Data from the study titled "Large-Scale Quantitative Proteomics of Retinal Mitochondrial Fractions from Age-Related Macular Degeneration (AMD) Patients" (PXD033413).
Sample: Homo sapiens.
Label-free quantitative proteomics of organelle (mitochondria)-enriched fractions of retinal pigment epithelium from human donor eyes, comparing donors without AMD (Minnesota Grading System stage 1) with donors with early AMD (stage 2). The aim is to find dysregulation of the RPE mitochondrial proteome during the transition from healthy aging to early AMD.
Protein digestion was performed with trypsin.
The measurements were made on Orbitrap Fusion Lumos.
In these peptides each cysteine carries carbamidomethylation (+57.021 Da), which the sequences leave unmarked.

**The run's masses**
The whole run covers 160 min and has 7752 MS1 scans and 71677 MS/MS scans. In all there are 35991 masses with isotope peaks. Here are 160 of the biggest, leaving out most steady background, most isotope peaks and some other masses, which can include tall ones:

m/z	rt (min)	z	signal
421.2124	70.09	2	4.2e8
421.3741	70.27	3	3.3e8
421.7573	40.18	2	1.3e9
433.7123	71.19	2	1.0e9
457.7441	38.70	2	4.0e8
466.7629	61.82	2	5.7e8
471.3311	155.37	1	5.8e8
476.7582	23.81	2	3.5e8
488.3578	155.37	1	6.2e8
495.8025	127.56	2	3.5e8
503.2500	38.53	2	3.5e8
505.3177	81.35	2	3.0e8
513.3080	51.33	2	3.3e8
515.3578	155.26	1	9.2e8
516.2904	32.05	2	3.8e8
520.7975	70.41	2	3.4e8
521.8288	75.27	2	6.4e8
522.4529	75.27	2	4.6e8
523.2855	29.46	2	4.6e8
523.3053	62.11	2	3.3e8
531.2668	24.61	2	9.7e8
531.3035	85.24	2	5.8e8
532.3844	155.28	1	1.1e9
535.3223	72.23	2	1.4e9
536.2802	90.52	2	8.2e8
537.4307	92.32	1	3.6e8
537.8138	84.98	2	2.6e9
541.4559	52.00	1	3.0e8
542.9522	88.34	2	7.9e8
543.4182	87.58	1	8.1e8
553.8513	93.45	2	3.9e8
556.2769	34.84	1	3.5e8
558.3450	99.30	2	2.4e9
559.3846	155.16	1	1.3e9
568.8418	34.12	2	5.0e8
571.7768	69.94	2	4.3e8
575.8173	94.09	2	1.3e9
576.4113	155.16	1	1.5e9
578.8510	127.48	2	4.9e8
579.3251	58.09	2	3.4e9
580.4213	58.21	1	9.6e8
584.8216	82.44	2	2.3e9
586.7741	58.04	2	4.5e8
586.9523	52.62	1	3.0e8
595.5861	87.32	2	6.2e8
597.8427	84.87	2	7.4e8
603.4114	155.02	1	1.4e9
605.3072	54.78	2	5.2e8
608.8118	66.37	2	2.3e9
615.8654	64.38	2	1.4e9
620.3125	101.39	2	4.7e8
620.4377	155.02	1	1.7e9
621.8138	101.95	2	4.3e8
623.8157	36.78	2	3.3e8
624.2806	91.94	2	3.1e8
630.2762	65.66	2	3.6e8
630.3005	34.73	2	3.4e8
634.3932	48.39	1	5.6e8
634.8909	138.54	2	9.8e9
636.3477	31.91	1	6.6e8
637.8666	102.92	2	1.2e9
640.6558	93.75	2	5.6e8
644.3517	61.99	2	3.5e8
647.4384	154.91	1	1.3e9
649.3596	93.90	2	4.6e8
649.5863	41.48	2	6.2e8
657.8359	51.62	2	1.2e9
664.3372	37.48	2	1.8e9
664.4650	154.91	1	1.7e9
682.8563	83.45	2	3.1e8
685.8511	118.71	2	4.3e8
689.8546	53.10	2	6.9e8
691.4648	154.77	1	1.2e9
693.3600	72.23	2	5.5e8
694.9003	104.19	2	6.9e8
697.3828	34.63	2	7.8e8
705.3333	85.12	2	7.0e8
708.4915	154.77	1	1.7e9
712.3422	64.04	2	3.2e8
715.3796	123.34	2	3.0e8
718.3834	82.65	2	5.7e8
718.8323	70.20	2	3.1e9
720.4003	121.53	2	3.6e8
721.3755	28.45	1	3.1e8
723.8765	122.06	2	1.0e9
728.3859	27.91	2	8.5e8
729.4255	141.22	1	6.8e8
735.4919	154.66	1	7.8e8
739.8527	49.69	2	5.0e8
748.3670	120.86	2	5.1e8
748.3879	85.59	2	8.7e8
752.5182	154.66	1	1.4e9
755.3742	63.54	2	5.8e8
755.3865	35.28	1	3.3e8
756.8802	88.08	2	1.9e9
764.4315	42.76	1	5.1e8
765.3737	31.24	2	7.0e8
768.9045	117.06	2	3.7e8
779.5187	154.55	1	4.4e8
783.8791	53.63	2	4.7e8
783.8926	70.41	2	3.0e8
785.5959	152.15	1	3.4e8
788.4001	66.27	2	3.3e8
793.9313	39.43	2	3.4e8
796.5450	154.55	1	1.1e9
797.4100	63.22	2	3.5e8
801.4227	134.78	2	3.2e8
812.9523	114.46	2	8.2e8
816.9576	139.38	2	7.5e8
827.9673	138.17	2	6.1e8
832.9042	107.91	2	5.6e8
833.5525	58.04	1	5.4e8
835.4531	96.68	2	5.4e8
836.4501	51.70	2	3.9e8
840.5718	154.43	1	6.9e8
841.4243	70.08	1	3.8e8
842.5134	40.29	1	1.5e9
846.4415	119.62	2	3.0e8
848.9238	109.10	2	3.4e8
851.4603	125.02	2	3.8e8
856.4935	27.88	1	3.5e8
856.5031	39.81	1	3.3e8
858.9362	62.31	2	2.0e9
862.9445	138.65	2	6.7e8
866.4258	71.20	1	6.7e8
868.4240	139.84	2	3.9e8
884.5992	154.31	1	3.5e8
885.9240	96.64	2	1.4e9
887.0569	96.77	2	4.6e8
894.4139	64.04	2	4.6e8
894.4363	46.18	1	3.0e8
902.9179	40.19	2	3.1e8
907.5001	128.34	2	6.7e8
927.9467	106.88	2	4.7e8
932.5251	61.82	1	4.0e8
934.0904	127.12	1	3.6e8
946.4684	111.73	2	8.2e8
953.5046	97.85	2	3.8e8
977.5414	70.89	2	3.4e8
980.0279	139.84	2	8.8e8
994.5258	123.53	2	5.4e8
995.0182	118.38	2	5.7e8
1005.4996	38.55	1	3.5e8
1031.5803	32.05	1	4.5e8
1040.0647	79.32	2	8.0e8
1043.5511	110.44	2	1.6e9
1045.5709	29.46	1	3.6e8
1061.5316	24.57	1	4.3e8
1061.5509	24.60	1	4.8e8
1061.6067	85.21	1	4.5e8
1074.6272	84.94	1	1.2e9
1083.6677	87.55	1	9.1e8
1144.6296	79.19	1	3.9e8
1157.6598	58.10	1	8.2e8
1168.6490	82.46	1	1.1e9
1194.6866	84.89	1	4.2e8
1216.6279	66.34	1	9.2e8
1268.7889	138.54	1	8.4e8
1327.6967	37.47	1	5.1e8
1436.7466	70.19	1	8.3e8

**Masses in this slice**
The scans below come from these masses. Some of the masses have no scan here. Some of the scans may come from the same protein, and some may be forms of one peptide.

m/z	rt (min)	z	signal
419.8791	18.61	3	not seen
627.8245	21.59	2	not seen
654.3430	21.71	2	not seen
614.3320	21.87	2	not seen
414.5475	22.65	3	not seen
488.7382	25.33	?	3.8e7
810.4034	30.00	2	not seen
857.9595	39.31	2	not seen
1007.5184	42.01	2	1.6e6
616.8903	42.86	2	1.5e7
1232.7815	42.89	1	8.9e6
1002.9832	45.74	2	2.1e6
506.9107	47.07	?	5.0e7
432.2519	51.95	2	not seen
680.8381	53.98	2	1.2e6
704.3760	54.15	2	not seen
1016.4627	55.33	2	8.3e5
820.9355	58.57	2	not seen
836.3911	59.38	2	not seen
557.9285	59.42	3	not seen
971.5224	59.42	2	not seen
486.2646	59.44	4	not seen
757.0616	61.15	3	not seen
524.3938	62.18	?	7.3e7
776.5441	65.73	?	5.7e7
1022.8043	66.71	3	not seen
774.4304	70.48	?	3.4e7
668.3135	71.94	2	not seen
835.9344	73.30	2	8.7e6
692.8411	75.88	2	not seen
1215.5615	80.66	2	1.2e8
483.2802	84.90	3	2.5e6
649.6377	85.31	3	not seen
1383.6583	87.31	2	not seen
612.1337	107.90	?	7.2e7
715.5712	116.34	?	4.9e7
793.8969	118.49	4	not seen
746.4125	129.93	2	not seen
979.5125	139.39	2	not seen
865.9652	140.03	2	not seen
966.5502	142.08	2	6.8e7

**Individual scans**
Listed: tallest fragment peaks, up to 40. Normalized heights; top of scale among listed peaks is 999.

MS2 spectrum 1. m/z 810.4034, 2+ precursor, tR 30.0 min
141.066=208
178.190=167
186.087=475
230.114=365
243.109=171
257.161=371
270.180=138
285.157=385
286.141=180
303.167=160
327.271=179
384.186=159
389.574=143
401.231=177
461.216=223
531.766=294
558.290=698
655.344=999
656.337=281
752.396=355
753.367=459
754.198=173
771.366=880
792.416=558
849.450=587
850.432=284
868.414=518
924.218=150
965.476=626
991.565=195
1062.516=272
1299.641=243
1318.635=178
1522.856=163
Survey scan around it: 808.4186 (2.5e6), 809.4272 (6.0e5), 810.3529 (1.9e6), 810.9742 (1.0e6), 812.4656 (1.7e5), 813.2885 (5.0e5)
Peak identities: 186.09 b3, 230.11 TQ internal, 257.16 a4, 285.16 b4, 286.14 y3-17, 303.17 y3, 384.19 PGTQ internal, 531.77 b12^2, 558.29 y6, 655.34 y7, 656.34 b8, 752.40 y8, 771.37 b9, 849.45 y9, 868.41 b10, 965.48 b11, 1062.52 b12, 1299.64 b15-18, 1318.64 y14-17
Interpretation: GGAVGGEKDPPPPGTQGV
How sure: good
Source protein: Galactosylgalactosylxylosylprotein 3-beta-glucuronosyltransferase 3 (B3GAT3, O94766)

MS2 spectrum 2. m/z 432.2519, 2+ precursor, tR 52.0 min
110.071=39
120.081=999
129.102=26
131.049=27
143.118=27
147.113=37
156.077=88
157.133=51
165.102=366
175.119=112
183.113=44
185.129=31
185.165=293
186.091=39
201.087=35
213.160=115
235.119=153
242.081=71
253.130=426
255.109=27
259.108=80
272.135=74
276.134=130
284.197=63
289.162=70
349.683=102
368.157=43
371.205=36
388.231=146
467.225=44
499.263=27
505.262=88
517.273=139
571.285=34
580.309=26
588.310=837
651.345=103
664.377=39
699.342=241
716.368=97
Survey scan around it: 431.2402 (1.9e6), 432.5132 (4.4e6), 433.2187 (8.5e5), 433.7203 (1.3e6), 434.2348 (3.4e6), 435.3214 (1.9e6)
Peak identities: 110.07 Imm-H, 156.08 y1, 185.17 a2, 213.16 b2, 235.12 y2-18, 253.13 y2, 284.20 b3, 368.16 y3, 467.23 y4, 580.31 y5, 651.35 y6
Interpretation: LVAIVDPH
How sure: firm
Source protein: Neutral alpha-glucosidase AB (GANAB, Q14697)

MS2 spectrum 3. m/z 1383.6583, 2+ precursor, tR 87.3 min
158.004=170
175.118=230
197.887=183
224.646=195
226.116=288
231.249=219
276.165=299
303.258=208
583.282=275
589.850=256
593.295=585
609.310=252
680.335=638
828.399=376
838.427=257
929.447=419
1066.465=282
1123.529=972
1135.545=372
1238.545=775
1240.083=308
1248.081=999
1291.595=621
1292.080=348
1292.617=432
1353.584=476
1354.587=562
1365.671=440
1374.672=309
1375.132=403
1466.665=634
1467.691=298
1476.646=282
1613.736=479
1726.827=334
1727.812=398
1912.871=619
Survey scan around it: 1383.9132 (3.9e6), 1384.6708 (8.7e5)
Peak identities: 175.12 y1, 226.12 PQ internal, 276.17 y2, 583.28 PQGTAQ internal, 828.40 y6, 929.45 y7, 1123.53 y9, 1135.55 y20^2, 1238.55 y10, 1248.08 y22^2, 1291.60 y23^2, 1353.58 y11, 1354.59 y11 M+1, 1374.67 prec-18^2, 1375.13 prec-17^2, 1466.67 y12, 1613.74 y13, 1726.83 y14, 1912.87 y16
Interpretation: ALSPQGTAQGELFLDDGHTFNYQTR
How sure: firm
Source protein: Neutral alpha-glucosidase AB (GANAB, Q14697)

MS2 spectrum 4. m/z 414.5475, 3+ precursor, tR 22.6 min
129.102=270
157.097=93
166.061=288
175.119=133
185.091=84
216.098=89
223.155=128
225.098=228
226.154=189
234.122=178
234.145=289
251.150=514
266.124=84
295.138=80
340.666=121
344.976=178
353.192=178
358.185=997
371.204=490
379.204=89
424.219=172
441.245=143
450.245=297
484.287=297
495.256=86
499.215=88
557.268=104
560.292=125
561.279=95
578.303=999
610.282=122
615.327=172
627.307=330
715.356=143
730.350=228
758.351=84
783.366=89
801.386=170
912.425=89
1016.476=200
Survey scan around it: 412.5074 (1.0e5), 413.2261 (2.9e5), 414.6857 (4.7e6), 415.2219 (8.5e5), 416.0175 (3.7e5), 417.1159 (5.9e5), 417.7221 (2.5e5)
Peak identities: 129.10 y1-18, 157.10 b3^2, 185.09 PS internal, 216.10 SQ internal, 223.16 LH-28 internal, 225.10 HS internal, 226.15 b2, 234.15 y2, 251.15 LH internal, 353.19 y3-18, 371.20 y3, 424.22 b4-17, 441.25 b4, 484.29 y4, 495.26 b5-17, 499.22 PSQAD internal, 557.27 y10^2, 610.28 b6-17, 615.33 y5, 627.31 b6, 730.35 y6, 758.35 b7, 801.39 y7, 912.43 y8-17, 1016.48 y9
Interpretation: KPSQADMLHSK
How sure: firm
Source protein: Ermin (ERMN, Q8TAM6)

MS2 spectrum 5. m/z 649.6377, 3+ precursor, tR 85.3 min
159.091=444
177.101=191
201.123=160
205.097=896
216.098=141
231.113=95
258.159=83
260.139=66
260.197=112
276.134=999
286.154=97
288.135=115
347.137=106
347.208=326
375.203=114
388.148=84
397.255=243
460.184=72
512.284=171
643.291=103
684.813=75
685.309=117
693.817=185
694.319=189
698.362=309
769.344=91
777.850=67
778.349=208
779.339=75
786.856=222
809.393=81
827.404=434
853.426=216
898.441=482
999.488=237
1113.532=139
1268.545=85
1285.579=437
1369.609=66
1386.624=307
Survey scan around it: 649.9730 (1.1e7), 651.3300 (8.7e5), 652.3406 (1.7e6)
Peak identities: 159.09 Imm-W, 177.10 a2, 205.10 b2, 216.10 NT internal, 258.16 VW-28 internal, 260.14 WT-28 internal, 260.20 y2, 276.13 b3, 286.15 VW internal, 288.14 WT internal, 347.21 a4, 375.20 b4, 388.15 TGDN internal, 397.26 y3, 460.18 WTGD internal, 512.28 y4, 643.29 y11^2, 684.81 y12-18^2, 685.31 y12-17^2, 693.82 y12^2, 694.32 y12^2 M+1, 698.36 y5, 777.85 y13-18^2, 778.35 y13-17^2, 786.86 y13^2, 809.39 y6-18, 827.40 y6, 898.44 y7, 999.49 y8, 1113.53 y9, 1268.55 y11-17, 1285.58 y11, 1369.61 y12-17, 1386.62 y12
Interpretation: FGAVWTGDNTAEWDHLK
How sure: firm
Source protein: Neutral alpha-glucosidase AB (GANAB, Q14697)

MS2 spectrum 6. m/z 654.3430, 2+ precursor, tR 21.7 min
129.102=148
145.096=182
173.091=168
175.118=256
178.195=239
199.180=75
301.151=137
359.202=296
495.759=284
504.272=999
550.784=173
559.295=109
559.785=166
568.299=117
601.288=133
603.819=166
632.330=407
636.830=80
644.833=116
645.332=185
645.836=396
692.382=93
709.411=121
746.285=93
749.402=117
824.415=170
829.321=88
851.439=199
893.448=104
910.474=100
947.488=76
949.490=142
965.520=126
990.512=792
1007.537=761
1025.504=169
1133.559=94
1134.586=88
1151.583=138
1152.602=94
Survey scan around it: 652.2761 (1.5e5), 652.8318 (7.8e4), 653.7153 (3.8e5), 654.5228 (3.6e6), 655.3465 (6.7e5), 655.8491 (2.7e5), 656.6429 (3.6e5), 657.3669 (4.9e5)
Peak identities: 145.10 a2, 173.09 b2, 175.12 y1, 301.15 b3, 359.20 y3, 495.76 y10-17^2, 504.27 y10^2, 559.30 y11-18^2, 559.79 y11-17^2, 568.30 y11^2, 603.82 y12^2, 645.33 prec-18^2, 645.84 prec-17^2, 692.38 y6-17, 709.41 y6, 749.40 y7-17, 893.45 y9-17, 910.47 y9, 949.49 b10, 990.51 y10-17, 1007.54 y10, 1133.56 b12
Interpretation: TAQPGSGPPRPSR
How sure: firm
Source protein: Monocarboxylate transporter 4 (SLC16A3, O15427)

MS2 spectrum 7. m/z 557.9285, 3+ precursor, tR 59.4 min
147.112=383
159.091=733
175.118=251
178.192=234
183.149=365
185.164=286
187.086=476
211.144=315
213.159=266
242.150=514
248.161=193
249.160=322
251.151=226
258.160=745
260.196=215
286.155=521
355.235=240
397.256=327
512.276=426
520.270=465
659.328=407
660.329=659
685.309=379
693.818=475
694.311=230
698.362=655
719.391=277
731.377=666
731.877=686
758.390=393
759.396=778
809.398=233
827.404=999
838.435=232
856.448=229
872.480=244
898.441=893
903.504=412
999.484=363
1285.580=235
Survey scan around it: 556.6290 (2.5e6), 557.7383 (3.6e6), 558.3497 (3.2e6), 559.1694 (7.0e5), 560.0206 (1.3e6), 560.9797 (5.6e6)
Compared with scan 5, the neutral mass is about 275.13 Da lighter. Recurring here: that scan's y2, y3, y5, y6, y7, y8, y11 and y12^2.
Peak identities: 147.11 y1, 159.09 Imm-W, 251.15 HL internal, 258.16 a2, 260.20 y2, 286.16 b2, 397.26 y3, 685.31 y12-17^2, 693.82 y12^2, 698.36 y5, 809.40 y6-18, 827.40 y6, 898.44 y7, 999.48 y8, 1285.58 y11
Interpretation: VWTGDNTAEWDHLK
How sure: firm
Source protein: Neutral alpha-glucosidase AB (GANAB, Q14697)

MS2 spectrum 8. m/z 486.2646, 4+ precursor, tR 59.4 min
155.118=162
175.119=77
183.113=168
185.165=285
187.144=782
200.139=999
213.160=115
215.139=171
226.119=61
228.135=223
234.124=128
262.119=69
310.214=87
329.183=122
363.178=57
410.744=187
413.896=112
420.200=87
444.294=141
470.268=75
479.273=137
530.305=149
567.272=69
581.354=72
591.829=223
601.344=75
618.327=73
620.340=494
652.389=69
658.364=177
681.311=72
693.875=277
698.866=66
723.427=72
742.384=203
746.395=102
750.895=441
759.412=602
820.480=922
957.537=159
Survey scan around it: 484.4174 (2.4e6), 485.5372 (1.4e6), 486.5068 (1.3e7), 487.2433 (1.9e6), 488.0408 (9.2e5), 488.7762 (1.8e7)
Peak identities: 175.12 y1, 185.17 VL-28 internal, 187.14 IT-28 internal, 200.14 a2, 213.16 VL internal, 215.14 IT internal, 226.12 PQ internal, 228.14 b2, 234.12 NF-28 internal, 262.12 NF internal, 329.18 b3, 363.18 PQH internal, 410.74 y8^2, 413.90 y12^3, 420.20 GPQH internal, 444.29 y4, 479.27 y9^2, 581.35 y5, 591.83 y11^2, 620.34 y12^2, 652.39 y6, 693.88 y13^2, 723.43 y7, 742.38 b7-18, 750.90 y14^2, 820.48 y8, 957.54 y9
Interpretation: NITLNFGPQHPAAHGVLR
How sure: firm
Source protein: NADH dehydrogenase [ubiquinone] iron-sulfur protein 2, mitochondrial (NDUFS2, O75306)

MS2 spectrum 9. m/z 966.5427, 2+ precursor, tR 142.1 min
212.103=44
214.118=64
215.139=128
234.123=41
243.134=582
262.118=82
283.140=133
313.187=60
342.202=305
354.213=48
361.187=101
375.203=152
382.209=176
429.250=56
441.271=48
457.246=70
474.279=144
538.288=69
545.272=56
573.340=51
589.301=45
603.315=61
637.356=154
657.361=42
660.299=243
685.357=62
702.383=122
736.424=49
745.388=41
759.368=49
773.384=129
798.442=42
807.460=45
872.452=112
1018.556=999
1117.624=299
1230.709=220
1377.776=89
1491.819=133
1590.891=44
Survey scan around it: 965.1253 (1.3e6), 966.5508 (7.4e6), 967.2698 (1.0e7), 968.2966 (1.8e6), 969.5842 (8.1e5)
Peak identities: 212.10 PN internal, 214.12 VN internal, 215.14 a2, 234.12 NF-28 internal, 243.13 b2, 262.12 NF internal, 283.14 PNA internal, 313.19 VVN internal, 342.20 b3, 361.19 VNF internal, 375.20 NFL internal, 382.21 VPNA internal, 441.27 b4, 538.29 b5-17, 545.27 PNAVY internal, 637.36 y5, 660.30 PNAVYD internal, 685.36 b6-17, 702.38 b6, 736.42 y6, 798.44 b7-17, 807.46 y7, 1018.56 y9, 1117.62 y10, 1230.71 y11, 1377.78 y12, 1491.82 y13, 1590.89 y14
Interpretation: IEVVNFLVPNAVYDIVK
How sure: firm
Source protein: Erlin-2 (ERLIN2, O94905)

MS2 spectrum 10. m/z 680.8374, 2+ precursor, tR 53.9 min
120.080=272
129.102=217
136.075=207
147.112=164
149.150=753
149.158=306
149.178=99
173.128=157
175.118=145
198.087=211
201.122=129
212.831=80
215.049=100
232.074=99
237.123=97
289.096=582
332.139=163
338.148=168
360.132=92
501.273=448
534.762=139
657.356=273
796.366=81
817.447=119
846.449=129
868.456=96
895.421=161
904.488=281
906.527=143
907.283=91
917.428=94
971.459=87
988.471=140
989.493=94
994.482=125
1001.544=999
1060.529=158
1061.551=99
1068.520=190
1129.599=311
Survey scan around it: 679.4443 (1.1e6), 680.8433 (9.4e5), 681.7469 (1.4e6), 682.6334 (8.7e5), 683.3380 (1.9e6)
Peak identities: 129.10 y1-18, 147.11 y1, 232.07 b2, 289.10 b3, 332.14 a4, 360.13 b4, 501.27 y9^2, 904.49 y8, 1001.54 y9, 1129.60 y11
Interpretation: ACGAPSGICLQVK
How sure: firm
Source protein: Integrin alpha-6 (ITGA6, P23229)

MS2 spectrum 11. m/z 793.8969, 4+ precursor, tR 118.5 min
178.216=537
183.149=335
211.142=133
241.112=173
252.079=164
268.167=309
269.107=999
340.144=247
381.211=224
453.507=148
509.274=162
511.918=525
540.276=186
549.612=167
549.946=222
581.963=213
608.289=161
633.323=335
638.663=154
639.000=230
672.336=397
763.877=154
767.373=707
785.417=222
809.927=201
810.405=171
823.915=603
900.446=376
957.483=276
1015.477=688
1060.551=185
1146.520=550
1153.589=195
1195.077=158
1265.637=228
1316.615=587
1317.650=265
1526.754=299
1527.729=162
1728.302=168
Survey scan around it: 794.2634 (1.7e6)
Peak identities: 241.11 a2, 268.17 PLG internal, 269.11 b2, 340.14 b3, 381.21 y3, 509.27 y4, 511.92 b14^3, 549.61 b15^3, 549.95 b15^3 M+1, 581.96 b16^3, 638.66 b18^3, 639.00 b18^3 M+1, 672.34 y5, 763.88 y13^2, 767.37 b14^2, 785.42 y6, 823.92 b15^2, 900.45 y7, 957.48 b18^2, 1015.48 y8, 1146.52 y9, 1153.59 b11, 1316.62 y11, 1526.75 y13
Interpretation: MHAAYIRPGGVHQDLPLGLMDDIYQFSK
How sure: firm
Source protein: NADH dehydrogenase [ubiquinone] iron-sulfur protein 2, mitochondrial (NDUFS2, O75306)

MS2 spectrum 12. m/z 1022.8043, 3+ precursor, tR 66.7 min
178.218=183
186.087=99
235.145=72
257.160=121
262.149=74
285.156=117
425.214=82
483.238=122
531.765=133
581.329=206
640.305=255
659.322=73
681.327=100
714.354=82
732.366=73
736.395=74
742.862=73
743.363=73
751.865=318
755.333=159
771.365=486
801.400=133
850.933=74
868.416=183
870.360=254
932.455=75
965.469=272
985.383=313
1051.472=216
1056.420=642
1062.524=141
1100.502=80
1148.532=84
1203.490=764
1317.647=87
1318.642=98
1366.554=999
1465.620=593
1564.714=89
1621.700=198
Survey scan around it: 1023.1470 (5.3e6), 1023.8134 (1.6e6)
Relative to scan 1, this peptide measures about 1446.60 Da heavier. The peaks in common include that scan's b3, b4, b9, b10, b11, b12 and b12^2.
Peak identities: 186.09 b3, 257.16 a4, 262.15 y2, 285.16 b4, 425.21 y3, 483.24 b11^2, 531.77 b12^2, 640.31 y5, 659.32 b15^2, 714.35 b16-18^2, 742.86 b17-18^2, 743.36 a9, 751.87 b17^2, 755.33 y6, 771.37 b9, 801.40 b18^2, 850.93 b19^2, 868.42 b10, 870.36 y7, 932.46 b20^2, 965.47 b11, 985.38 y8, 1051.47 y19^2, 1056.42 y9, 1062.52 b12, 1148.53 y21^2, 1203.49 y10, 1317.65 b15, 1318.64 b15 M+1, 1366.55 y11, 1465.62 y12, 1621.70 y14
Interpretation: GGAVGGEKDPPPPGTQGVVYFADDDNTYSR
How sure: firm
Source protein: Galactosylgalactosylxylosylprotein 3-beta-glucuronosyltransferase 3 (B3GAT3, O94766)

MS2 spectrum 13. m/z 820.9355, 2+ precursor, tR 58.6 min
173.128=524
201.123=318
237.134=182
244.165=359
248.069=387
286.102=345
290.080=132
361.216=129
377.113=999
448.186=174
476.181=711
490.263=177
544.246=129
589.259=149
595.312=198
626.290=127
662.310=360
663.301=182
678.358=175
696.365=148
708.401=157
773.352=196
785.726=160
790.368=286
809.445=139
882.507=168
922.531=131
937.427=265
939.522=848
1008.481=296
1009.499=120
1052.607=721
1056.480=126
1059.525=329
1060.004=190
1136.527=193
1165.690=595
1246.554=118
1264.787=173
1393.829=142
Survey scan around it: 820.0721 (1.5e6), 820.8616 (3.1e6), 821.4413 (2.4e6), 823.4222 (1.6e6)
Peak identities: 237.13 HV internal, 244.17 y2, 248.07 b2, 290.08 CE internal, 377.11 b3, 448.19 a4, 476.18 b4, 589.26 b5, 882.51 y8, 939.52 y9, 1052.61 y10, 1165.69 y11
Interpretation: SCEVIIGSTHVLTPK
How sure: firm
Source protein: Syntaxin-binding protein 3 (STXBP3, O00186)

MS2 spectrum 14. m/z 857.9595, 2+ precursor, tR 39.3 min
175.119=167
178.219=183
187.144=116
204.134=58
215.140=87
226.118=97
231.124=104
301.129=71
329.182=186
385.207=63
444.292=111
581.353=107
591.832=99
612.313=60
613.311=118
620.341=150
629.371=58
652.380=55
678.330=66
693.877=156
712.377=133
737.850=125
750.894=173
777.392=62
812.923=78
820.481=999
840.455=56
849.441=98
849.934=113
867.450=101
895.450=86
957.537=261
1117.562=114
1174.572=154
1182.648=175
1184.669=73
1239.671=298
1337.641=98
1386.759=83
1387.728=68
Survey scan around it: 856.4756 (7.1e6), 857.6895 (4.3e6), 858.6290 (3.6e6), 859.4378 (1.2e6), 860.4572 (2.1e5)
Compared with scan 8, the neutral mass is about 227.12 Da lighter. The peaks in common include scan 8's y5, y6, y8, y9, y11^2, y12^2, y13^2 and y14^2.
Peak identities: 175.12 y1, 187.14 a2, 215.14 b2, 226.12 PQ internal, 329.18 b3, 444.29 y4, 581.35 y5, 591.83 y11^2, 612.31 b6-18, 620.34 y12^2, 652.38 y6, 693.88 y13^2, 750.89 y14^2, 820.48 y8, 849.44 prec-17^2, 867.45 a8, 895.45 b8, 957.54 y9, 1182.65 y11, 1239.67 y12, 1386.76 y13
Interpretation: TLNFGPQHPAAHGVLR
How sure: firm
Source protein: NADH dehydrogenase [ubiquinone] iron-sulfur protein 2, mitochondrial (NDUFS2, O75306)

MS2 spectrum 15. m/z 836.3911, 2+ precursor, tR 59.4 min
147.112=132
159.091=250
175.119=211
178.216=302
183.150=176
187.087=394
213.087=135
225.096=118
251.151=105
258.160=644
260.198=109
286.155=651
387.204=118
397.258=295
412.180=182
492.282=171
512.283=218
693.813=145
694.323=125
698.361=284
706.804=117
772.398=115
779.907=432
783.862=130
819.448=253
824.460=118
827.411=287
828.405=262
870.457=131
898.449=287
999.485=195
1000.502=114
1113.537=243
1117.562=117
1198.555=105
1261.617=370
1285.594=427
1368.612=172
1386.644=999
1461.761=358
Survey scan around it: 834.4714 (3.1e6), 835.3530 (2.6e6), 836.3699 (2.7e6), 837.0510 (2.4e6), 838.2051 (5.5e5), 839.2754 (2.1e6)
The same neutral mass as scan 7, at another charge and at about the same time. Shared peaks include scan 7's y2, y3, y5, y6, y7, y8, y11 and y12^2.
Peak identities: 147.11 y1, 159.09 Imm-W, 251.15 HL internal, 258.16 a2, 260.20 y2, 286.16 b2, 387.20 b3, 397.26 y3, 512.28 y4, 693.81 y12^2, 698.36 y5, 706.80 b12^2, 827.41 y6, 898.45 y7, 999.49 y8, 1113.54 y9, 1285.59 y11, 1368.61 y12-18, 1386.64 y12
Interpretation: VWTGDNTAEWDHLK
How sure: firm
Source protein: Neutral alpha-glucosidase AB (GANAB, Q14697)

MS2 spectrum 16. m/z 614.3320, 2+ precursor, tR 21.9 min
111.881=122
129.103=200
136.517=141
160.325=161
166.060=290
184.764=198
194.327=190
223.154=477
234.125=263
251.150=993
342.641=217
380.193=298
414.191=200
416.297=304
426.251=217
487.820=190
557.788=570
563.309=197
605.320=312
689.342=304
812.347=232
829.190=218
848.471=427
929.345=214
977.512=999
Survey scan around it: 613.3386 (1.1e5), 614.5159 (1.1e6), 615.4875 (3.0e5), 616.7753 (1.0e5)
Peak identities: 129.10 y1-18, 223.15 a2, 251.15 b2, 380.19 b3, 426.25 y4, 557.79 y10^2, 563.31 y5, 605.32 prec-18^2, 848.47 y8, 977.51 y9
Interpretation: LHETALHHAAK
How sure: firm
Source protein: Ankyrin repeat and SOCS box protein 13 (ASB13, Q8WXK3)

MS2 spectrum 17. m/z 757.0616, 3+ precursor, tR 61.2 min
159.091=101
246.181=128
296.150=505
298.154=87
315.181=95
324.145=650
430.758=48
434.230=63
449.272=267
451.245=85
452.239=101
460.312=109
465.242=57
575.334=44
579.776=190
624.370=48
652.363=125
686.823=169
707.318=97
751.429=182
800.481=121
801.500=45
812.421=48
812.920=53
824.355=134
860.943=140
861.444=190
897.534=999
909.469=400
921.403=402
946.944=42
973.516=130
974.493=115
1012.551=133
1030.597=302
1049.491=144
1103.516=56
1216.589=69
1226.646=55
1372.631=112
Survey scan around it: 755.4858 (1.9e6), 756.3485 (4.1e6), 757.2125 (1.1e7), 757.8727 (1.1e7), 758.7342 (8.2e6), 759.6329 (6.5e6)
Peak identities: 159.09 Imm-W, 246.18 y2, 296.15 a2, 315.18 WK internal, 324.15 b2, 434.23 b3-18, 449.27 y8^2, 452.24 b3, 460.31 y4, 465.24 b7^2, 575.33 y5, 579.78 b9^2, 652.36 PPKDTI internal, 686.82 b11^2, 800.48 y7, 812.42 y14^2, 812.92 y14^2 M+1, 860.94 y15^2, 861.44 y15^2 M+1, 897.53 y8, 909.47 y16^2, 946.94 b16-18^2, 973.52 y17^2, 1012.55 y9, 1226.65 y11, 1372.63 b11
Interpretation: HWKPPPWNDVDPPKDTIVK
How sure: firm
Source protein: NADH dehydrogenase [ubiquinone] iron-sulfur protein 2, mitochondrial (NDUFS2, O75306)

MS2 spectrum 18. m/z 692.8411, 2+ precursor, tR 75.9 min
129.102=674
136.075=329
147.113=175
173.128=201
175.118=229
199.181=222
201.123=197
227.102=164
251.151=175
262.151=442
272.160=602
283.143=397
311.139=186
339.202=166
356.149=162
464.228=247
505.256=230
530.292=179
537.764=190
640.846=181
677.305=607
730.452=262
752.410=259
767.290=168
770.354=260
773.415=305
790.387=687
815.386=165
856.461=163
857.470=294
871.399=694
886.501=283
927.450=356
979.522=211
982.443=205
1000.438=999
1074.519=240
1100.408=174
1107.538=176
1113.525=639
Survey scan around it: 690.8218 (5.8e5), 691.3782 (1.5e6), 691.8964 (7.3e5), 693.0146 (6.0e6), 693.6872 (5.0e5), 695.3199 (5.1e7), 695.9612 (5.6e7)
Peak identities: 136.08 Imm-Y, 175.12 y1, 262.15 y2, 272.16 b3, 770.35 y6, 871.40 y7, 982.44 y8-18, 1000.44 y8, 1113.53 y9
Interpretation: SAIIETYVMDSR
How sure: firm
Source protein: GRIP1-associated protein 1 (GRIPAP1, Q4V328)

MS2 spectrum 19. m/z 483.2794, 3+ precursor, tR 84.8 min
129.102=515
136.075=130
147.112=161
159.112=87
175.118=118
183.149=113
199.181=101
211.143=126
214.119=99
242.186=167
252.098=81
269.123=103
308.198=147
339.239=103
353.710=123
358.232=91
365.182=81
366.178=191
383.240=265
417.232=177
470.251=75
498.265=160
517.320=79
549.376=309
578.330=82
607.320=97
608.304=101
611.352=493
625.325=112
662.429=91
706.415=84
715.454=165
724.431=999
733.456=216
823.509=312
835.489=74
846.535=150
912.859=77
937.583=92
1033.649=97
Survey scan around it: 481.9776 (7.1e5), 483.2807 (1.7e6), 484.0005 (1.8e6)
Peak identities: 129.10 y1-18, 147.11 y1, 183.15 PL-28 internal, 211.14 PL internal, 214.12 VN internal, 269.12 NGP internal, 353.71 y6-18^2, 366.18 LDH internal, 383.24 y3, 498.27 y4, 517.32 y9^2, 607.32 b7-18, 608.30 b7-17, 611.35 y5, 625.33 b7, 706.42 y6-18, 724.43 y6, 823.51 y7, 1033.65 y9
Interpretation: SGVNGPLVILDHVK
How sure: firm
Source protein: V-type proton ATPase subunit B, brain isoform (ATP6V1B2, P21281)

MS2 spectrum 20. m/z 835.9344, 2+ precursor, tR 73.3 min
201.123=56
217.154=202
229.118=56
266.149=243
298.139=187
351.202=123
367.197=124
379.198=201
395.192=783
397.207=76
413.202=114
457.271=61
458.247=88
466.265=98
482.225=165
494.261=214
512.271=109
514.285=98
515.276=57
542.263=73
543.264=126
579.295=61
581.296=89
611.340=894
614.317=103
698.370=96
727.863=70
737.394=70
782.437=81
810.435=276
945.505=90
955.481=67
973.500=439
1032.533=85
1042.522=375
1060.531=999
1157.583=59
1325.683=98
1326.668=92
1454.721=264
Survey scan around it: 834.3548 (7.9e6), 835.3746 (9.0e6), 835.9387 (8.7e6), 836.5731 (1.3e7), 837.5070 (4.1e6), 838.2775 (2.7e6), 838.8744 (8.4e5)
Peak identities: 201.12 EV-28 internal, 217.15 y2, 229.12 EV internal, 266.15 PPA internal, 298.14 PAE internal, 395.19 PPAE internal, 397.21 b8-17^2, 494.26 PPAEV internal, 514.29 y5, 579.30 b11^2, 611.34 y6, 614.32 b6, 698.37 y7, 727.86 b14^2, 782.44 a8, 810.44 b8, 945.51 a9, 955.48 b9-18, 973.50 b9, 1032.53 a10, 1042.52 b10-18, 1060.53 b10, 1157.58 b11, 1325.68 b13, 1454.72 b14
Interpretation: KLEEGGPVYSPPAEVV
How sure: good
Source protein: Mitochondrial proton/calcium exchanger protein (LETM1, O95202)

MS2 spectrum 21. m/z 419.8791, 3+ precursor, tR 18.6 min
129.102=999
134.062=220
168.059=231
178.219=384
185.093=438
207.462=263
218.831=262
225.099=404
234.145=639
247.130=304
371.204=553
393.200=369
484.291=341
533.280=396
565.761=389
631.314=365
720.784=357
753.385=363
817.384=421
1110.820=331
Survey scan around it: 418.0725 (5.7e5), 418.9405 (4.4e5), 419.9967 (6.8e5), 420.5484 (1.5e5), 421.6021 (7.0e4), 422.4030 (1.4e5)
Compared with scan 4, the neutral mass is about 15.99 Da heavier. Recurring here: scan 4's y2, y3 and y4. Moved by the same mass: that scan's y5 to 631.31, y7 to 817.38.
Peak identities: 129.10 y1-18, 234.15 y2, 371.20 y3, 484.29 y4, 631.31 y5, 753.39 y7-64, 817.38 y7
Interpretation: KPSQADM[+15.9949]LHSK
How sure: firm
Source protein: Ermin (ERMN, Q8TAM6)

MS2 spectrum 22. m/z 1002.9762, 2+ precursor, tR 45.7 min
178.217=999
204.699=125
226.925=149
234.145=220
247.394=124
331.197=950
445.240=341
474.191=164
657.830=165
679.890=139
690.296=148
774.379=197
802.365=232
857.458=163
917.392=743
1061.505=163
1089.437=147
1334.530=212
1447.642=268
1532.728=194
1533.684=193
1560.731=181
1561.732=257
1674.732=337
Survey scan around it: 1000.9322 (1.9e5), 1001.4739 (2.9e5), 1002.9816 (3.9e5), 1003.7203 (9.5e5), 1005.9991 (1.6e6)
Peak identities: 331.20 y3, 857.46 y8, 1674.73 b14
Interpretation: CGCKRLEDEQPSTLSPK
How sure: tentative
Source protein: Isoform 2 of Calcium-activated potassium channel subunit alpha-1 (KCNMA1, Q12791-2), if the peptide is right

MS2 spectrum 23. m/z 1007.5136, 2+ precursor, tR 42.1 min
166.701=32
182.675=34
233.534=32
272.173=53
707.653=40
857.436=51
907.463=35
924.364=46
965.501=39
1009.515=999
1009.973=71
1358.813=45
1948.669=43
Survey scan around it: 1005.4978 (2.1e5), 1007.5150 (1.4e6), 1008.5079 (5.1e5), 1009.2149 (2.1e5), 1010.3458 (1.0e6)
Peak identities: none
Interpretation: not identified

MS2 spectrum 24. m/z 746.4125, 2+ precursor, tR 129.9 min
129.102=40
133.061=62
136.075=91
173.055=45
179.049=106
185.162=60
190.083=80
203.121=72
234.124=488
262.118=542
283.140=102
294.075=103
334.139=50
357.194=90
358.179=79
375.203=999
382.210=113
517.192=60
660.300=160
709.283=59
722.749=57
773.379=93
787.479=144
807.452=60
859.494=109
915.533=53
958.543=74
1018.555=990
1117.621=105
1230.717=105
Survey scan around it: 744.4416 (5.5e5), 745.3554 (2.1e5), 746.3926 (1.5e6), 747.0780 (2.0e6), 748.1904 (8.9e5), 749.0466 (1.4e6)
Against scan 9, the neutral mass is about 440.26 Da lighter. Recurring here: that scan's y7, y10 and y11. Shifted by that mass: scan 9's b6 to 262.12 (b2 here).
Peak identities: 129.10 y1-18, 136.08 Imm-Y, 234.12 a2, 262.12 b2, 283.14 PNA internal, 357.19 b3-18, 358.18 b3-17, 375.20 b3, 382.21 VPNA internal, 660.30 PNAVYD internal, 807.45 y7, 1018.56 b9, 1117.62 y10, 1230.72 y11
Interpretation: NFLVPNAVYDIVK
How sure: fair
Source protein: Erlin-2 (ERLIN2, O94905), if the peptide is right

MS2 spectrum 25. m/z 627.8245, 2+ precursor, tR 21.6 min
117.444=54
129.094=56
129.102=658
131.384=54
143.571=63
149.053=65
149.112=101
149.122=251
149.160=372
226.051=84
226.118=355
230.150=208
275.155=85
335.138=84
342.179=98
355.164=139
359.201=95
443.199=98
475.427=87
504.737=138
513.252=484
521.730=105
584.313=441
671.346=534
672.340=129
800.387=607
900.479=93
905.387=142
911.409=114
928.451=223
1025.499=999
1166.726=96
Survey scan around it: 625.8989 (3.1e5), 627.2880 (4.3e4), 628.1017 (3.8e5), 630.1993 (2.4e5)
Peak identities: 226.12 PQ internal, 230.15 b2, 342.18 y3-17, 359.20 y3, 504.74 y10-17^2, 513.25 y10^2, 584.31 b5, 671.35 b6, 800.39 y8, 911.41 y9-17, 928.45 y9, 1025.50 y10
Interpretation: TKPQESPGAPSR
How sure: firm
Source protein: Protein FAM162A (FAM162A, Q96A26)

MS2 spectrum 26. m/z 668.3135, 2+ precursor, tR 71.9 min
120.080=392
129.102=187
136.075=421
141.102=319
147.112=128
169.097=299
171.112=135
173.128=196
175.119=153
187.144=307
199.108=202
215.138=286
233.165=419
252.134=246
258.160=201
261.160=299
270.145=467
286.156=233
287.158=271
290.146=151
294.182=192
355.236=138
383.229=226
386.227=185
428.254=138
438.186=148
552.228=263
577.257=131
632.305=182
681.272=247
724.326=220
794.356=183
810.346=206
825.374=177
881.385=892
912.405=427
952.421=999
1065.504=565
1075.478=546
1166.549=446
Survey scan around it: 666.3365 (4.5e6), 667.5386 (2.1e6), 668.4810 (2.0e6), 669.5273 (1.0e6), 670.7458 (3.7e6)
Peak identities: 120.08 Imm-F, 136.08 Imm-Y, 175.12 y1, 233.17 a2, 261.16 b2, 290.15 y2, 577.26 y5, 724.33 y6, 825.37 y7, 912.41 y8, 1075.48 y9
Interpretation: LFYSTFATDDR
How sure: firm
Source protein: Enoyl-CoA hydratase, mitochondrial (ECHS1, P30084)
Probable co-eluting peptide: APTLASLENCMK [z=2] - 147.11 y1, 169.10 b2, 270.15 b3, 383.23 b4, 438.19 y3, 552.23 y4, 681.27 y5, 794.36 y6, 881.39 y7, 952.42 y8, 1065.50 y9, 1166.55 y10

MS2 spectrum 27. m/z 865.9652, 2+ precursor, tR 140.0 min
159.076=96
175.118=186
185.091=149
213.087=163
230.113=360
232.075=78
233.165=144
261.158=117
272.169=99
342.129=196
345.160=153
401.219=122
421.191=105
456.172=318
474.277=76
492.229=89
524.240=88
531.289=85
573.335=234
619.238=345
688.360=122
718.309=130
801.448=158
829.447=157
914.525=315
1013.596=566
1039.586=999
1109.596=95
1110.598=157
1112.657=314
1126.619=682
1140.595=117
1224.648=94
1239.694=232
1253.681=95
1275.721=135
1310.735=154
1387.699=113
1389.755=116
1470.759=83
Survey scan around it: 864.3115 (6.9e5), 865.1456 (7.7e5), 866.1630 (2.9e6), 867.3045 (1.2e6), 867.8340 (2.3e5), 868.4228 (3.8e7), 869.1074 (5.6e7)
Peak identities: 175.12 y1, 233.17 a2, 261.16 b2, 345.16 LCA internal, 421.19 b3, 492.23 b4, 531.29 y4, 829.45 y7, 1039.59 y9, 1109.60 y10-17, 1126.62 y10, 1239.69 y11, 1310.74 y12, 1470.76 y13
Interpretation: FLCALSPLGQLLQDR
How sure: firm
Source protein: Monocarboxylate transporter 4 (SLC16A3, O15427)

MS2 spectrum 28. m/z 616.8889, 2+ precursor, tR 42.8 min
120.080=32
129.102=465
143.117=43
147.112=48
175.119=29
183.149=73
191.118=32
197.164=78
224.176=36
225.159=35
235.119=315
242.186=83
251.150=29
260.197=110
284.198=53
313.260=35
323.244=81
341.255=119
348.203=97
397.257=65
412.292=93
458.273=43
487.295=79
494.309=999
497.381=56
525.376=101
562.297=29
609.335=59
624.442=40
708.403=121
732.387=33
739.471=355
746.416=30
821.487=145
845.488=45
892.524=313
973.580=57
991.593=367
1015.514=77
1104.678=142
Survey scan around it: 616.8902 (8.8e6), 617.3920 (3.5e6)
Peak identities: 129.10 y1-18, 147.11 y1, 224.18 b2-18, 225.16 b2-17, 235.12 PH internal, 242.19 b2, 251.15 HI internal, 260.20 y2, 284.20 LVA internal, 313.26 a3, 323.24 b3-18, 341.26 b3, 348.20 PHI internal, 397.26 y3, 412.29 b4, 487.30 b9^2, 494.31 y4, 497.38 a5, 525.38 b5, 609.34 y5, 624.44 b6, 708.40 y6, 739.47 b7, 821.49 y7, 892.52 y8, 973.58 b9, 991.59 y9, 1104.68 y10
Interpretation: KLVAIVDPHIK
How sure: firm
Source protein: Neutral alpha-glucosidase AB (GANAB, Q14697)

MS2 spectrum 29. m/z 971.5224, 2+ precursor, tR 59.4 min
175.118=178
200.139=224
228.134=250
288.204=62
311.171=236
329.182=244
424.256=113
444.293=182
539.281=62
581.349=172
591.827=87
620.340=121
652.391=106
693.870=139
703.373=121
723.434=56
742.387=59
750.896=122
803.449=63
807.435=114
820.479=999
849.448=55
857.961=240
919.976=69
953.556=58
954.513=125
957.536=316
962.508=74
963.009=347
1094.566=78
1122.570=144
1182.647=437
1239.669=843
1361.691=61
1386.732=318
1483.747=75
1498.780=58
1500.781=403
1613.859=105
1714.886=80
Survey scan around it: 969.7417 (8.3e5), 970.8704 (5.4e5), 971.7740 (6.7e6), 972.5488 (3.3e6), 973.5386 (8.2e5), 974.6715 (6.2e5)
The same neutral mass as scan 8, at another charge and at about the same time. Recurring here: that scan's y6, y7, y8, y9, y11^2, y12^2, y13^2 and y14^2.
Peak identities: 175.12 y1, 200.14 a2, 228.13 b2, 288.20 y2, 311.17 b3-18, 329.18 b3, 424.26 b4-18, 444.29 y4, 539.28 b5-17, 581.35 y5, 591.83 y11^2, 620.34 y12^2, 652.39 y6, 693.87 y13^2, 703.37 b6, 723.43 y7, 742.39 b7-18, 750.90 y14^2, 803.45 y8-17, 807.44 y15^2, 820.48 y8, 849.45 y16-17^2, 857.96 y16^2, 957.54 y9, 962.51 prec-18^2, 963.01 prec-17^2, 1094.57 a10, 1122.57 b10, 1182.65 y11, 1239.67 y12, 1361.69 b13, 1386.73 y13, 1483.75 y14-17, 1500.78 y14, 1613.86 y15
Interpretation: NITLNFGPQHPAAHGVLR
How sure: firm
Source protein: NADH dehydrogenase [ubiquinone] iron-sulfur protein 2, mitochondrial (NDUFS2, O75306)

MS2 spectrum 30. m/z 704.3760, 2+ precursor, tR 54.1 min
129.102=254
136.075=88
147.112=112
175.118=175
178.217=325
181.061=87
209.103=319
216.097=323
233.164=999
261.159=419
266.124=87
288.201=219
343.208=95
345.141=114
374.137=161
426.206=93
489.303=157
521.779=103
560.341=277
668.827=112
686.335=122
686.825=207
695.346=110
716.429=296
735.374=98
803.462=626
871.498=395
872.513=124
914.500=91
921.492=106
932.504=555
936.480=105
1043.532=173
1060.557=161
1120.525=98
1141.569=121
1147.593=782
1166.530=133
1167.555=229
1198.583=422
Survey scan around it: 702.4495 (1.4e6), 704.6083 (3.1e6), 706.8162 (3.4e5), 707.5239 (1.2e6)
Peak identities: 129.10 y1-18, 147.11 y1, 216.10 SQ internal, 233.16 a2, 261.16 b2, 345.14 SQE internal, 489.30 y4, 521.78 y10-18^2, 560.34 y5, 716.43 y7, 803.46 y8, 914.50 y9-18, 932.50 y9, 1043.53 y10-17, 1060.56 y10, 1147.59 y11
Interpretation: FLSQESGVAQTLK
How sure: firm
Source protein: Rho GTPase-activating protein 18 (ARHGAP18, Q8N392)

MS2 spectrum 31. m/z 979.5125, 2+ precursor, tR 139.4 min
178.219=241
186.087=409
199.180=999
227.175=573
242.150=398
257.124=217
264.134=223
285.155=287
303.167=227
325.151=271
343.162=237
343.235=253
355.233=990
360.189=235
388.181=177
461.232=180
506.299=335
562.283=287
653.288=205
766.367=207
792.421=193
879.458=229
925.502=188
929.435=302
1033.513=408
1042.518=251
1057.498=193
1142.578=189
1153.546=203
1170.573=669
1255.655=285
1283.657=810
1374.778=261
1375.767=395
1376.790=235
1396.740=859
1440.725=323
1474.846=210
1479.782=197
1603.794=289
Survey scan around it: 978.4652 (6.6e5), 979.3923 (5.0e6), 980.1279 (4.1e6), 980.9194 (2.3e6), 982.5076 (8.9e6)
Peak identities: 186.09 GQ internal, 199.18 a2, 227.18 b2, 242.15 LQ internal, 285.16 y3-18, 303.17 y3, 343.16 y4-17, 355.23 b3, 360.19 y4, 388.18 TTGQ internal, 461.23 y5, 562.28 y6, 925.50 y9, 1033.51 b9, 1142.58 a10, 1153.55 b10-17, 1170.57 b10, 1255.66 a11, 1283.66 b11, 1396.74 b12, 1440.73 y14, 1479.78 b13-18, 1603.79 y15
Interpretation: LLQYSDALEHLLTTGQGV
How sure: firm
Source protein: NADH dehydrogenase [ubiquinone] 1 alpha subcomplex subunit 10, mitochondrial (NDUFA10, O95299)

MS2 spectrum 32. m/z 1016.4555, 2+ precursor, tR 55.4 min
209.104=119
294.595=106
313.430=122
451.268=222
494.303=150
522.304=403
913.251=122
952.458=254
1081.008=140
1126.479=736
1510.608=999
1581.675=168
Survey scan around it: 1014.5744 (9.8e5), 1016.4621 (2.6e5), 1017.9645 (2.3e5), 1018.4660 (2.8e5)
Peak identities: 209.10 HA internal, 451.27 b4, 522.30 b5, 1126.48 y10, 1510.61 y14, 1581.68 y15
Interpretation: SILHAPGDDPMGYESSAER
How sure: tentative
Source protein: Ubiquitin-conjugating enzyme E2 G2 (UBE2G2, P60604), if the peptide is right

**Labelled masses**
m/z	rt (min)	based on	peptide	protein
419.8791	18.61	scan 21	KPSQADM[+15.9949]LHSK	ERMN
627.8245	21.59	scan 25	TKPQESPGAPSR	FAM162A
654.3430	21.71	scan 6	TAQPGSGPPRPSR	SLC16A3
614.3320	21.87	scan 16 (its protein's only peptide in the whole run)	LHETALHHAAK	ASB13 (rests on one peptide)
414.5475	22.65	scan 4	KPSQADMLHSK	ERMN
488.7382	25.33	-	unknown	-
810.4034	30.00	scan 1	GGAVGGEKDPPPPGTQGV	B3GAT3
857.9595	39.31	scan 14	TLNFGPQHPAAHGVLR	NDUFS2
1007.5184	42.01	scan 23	unknown	-
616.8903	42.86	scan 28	KLVAIVDPHIK	GANAB
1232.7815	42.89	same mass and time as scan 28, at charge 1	KLVAIVDPHIK	GANAB
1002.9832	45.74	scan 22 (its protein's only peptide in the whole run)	CGCKRLEDEQPSTLSPK (uncertain)	KCNMA1, if the peptide is right (rests on one peptide)
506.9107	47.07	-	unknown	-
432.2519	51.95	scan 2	LVAIVDPH	GANAB
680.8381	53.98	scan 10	ACGAPSGICLQVK	ITGA6
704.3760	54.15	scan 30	FLSQESGVAQTLK	ARHGAP18
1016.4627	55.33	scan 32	SILHAPGDDPMGYESSAER (uncertain)	UBE2G2, if the peptide is right
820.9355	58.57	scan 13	SCEVIIGSTHVLTPK	STXBP3
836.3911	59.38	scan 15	VWTGDNTAEWDHLK	GANAB
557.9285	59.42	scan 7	VWTGDNTAEWDHLK	GANAB
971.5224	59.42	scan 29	NITLNFGPQHPAAHGVLR	NDUFS2
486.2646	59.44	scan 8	NITLNFGPQHPAAHGVLR	NDUFS2
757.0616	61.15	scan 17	HWKPPPWNDVDPPKDTIVK	NDUFS2
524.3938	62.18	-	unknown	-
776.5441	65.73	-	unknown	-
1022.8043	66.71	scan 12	GGAVGGEKDPPPPGTQGVVYFADDDNTYSR	B3GAT3
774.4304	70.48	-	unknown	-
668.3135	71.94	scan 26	LFYSTFATDDR	ECHS1
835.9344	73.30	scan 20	KLEEGGPVYSPPAEVV	LETM1
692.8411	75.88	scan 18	SAIIETYVMDSR	GRIPAP1
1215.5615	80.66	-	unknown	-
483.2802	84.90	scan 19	SGVNGPLVILDHVK	ATP6V1B2
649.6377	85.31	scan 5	FGAVWTGDNTAEWDHLK	GANAB
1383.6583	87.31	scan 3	ALSPQGTAQGELFLDDGHTFNYQTR	GANAB
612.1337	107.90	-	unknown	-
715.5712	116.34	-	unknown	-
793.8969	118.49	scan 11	MHAAYIRPGGVHQDLPLGLMDDIYQFSK	NDUFS2
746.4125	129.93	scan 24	NFLVPNAVYDIVK (uncertain)	ERLIN2, if the peptide is right
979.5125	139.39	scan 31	LLQYSDALEHLLTTGQGV	NDUFA10
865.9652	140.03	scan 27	FLCALSPLGQLLQDR	SLC16A3
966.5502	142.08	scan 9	IEVVNFLVPNAVYDIVK	ERLIN2

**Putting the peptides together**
- Scans 1 and 12: 2 peptides of Galactosylgalactosylxylosylprotein 3-beta-glucuronosyltransferase 3 (B3GAT3, O94766). These scans cover residues 172-201 of its 335 residues.
- Scans 2, 3, 5, 7, 15 and 28: 5 peptides of Neutral alpha-glucosidase AB (GANAB, Q14697). These scans cover residues 462-472, 611-627 and 833-857 of its 944 residues.
- Scans 6 and 27: 2 peptides of Monocarboxylate transporter 4 (SLC16A3, O15427). These scans cover residues 159-173 and 203-215 of its 465 residues.
- Scans 8, 11, 14, 17 and 29: 4 peptides of NADH dehydrogenase [ubiquinone] iron-sulfur protein 2, mitochondrial (NDUFS2, O75306). These scans cover residues 60-96 and 222-249 of its 463 residues.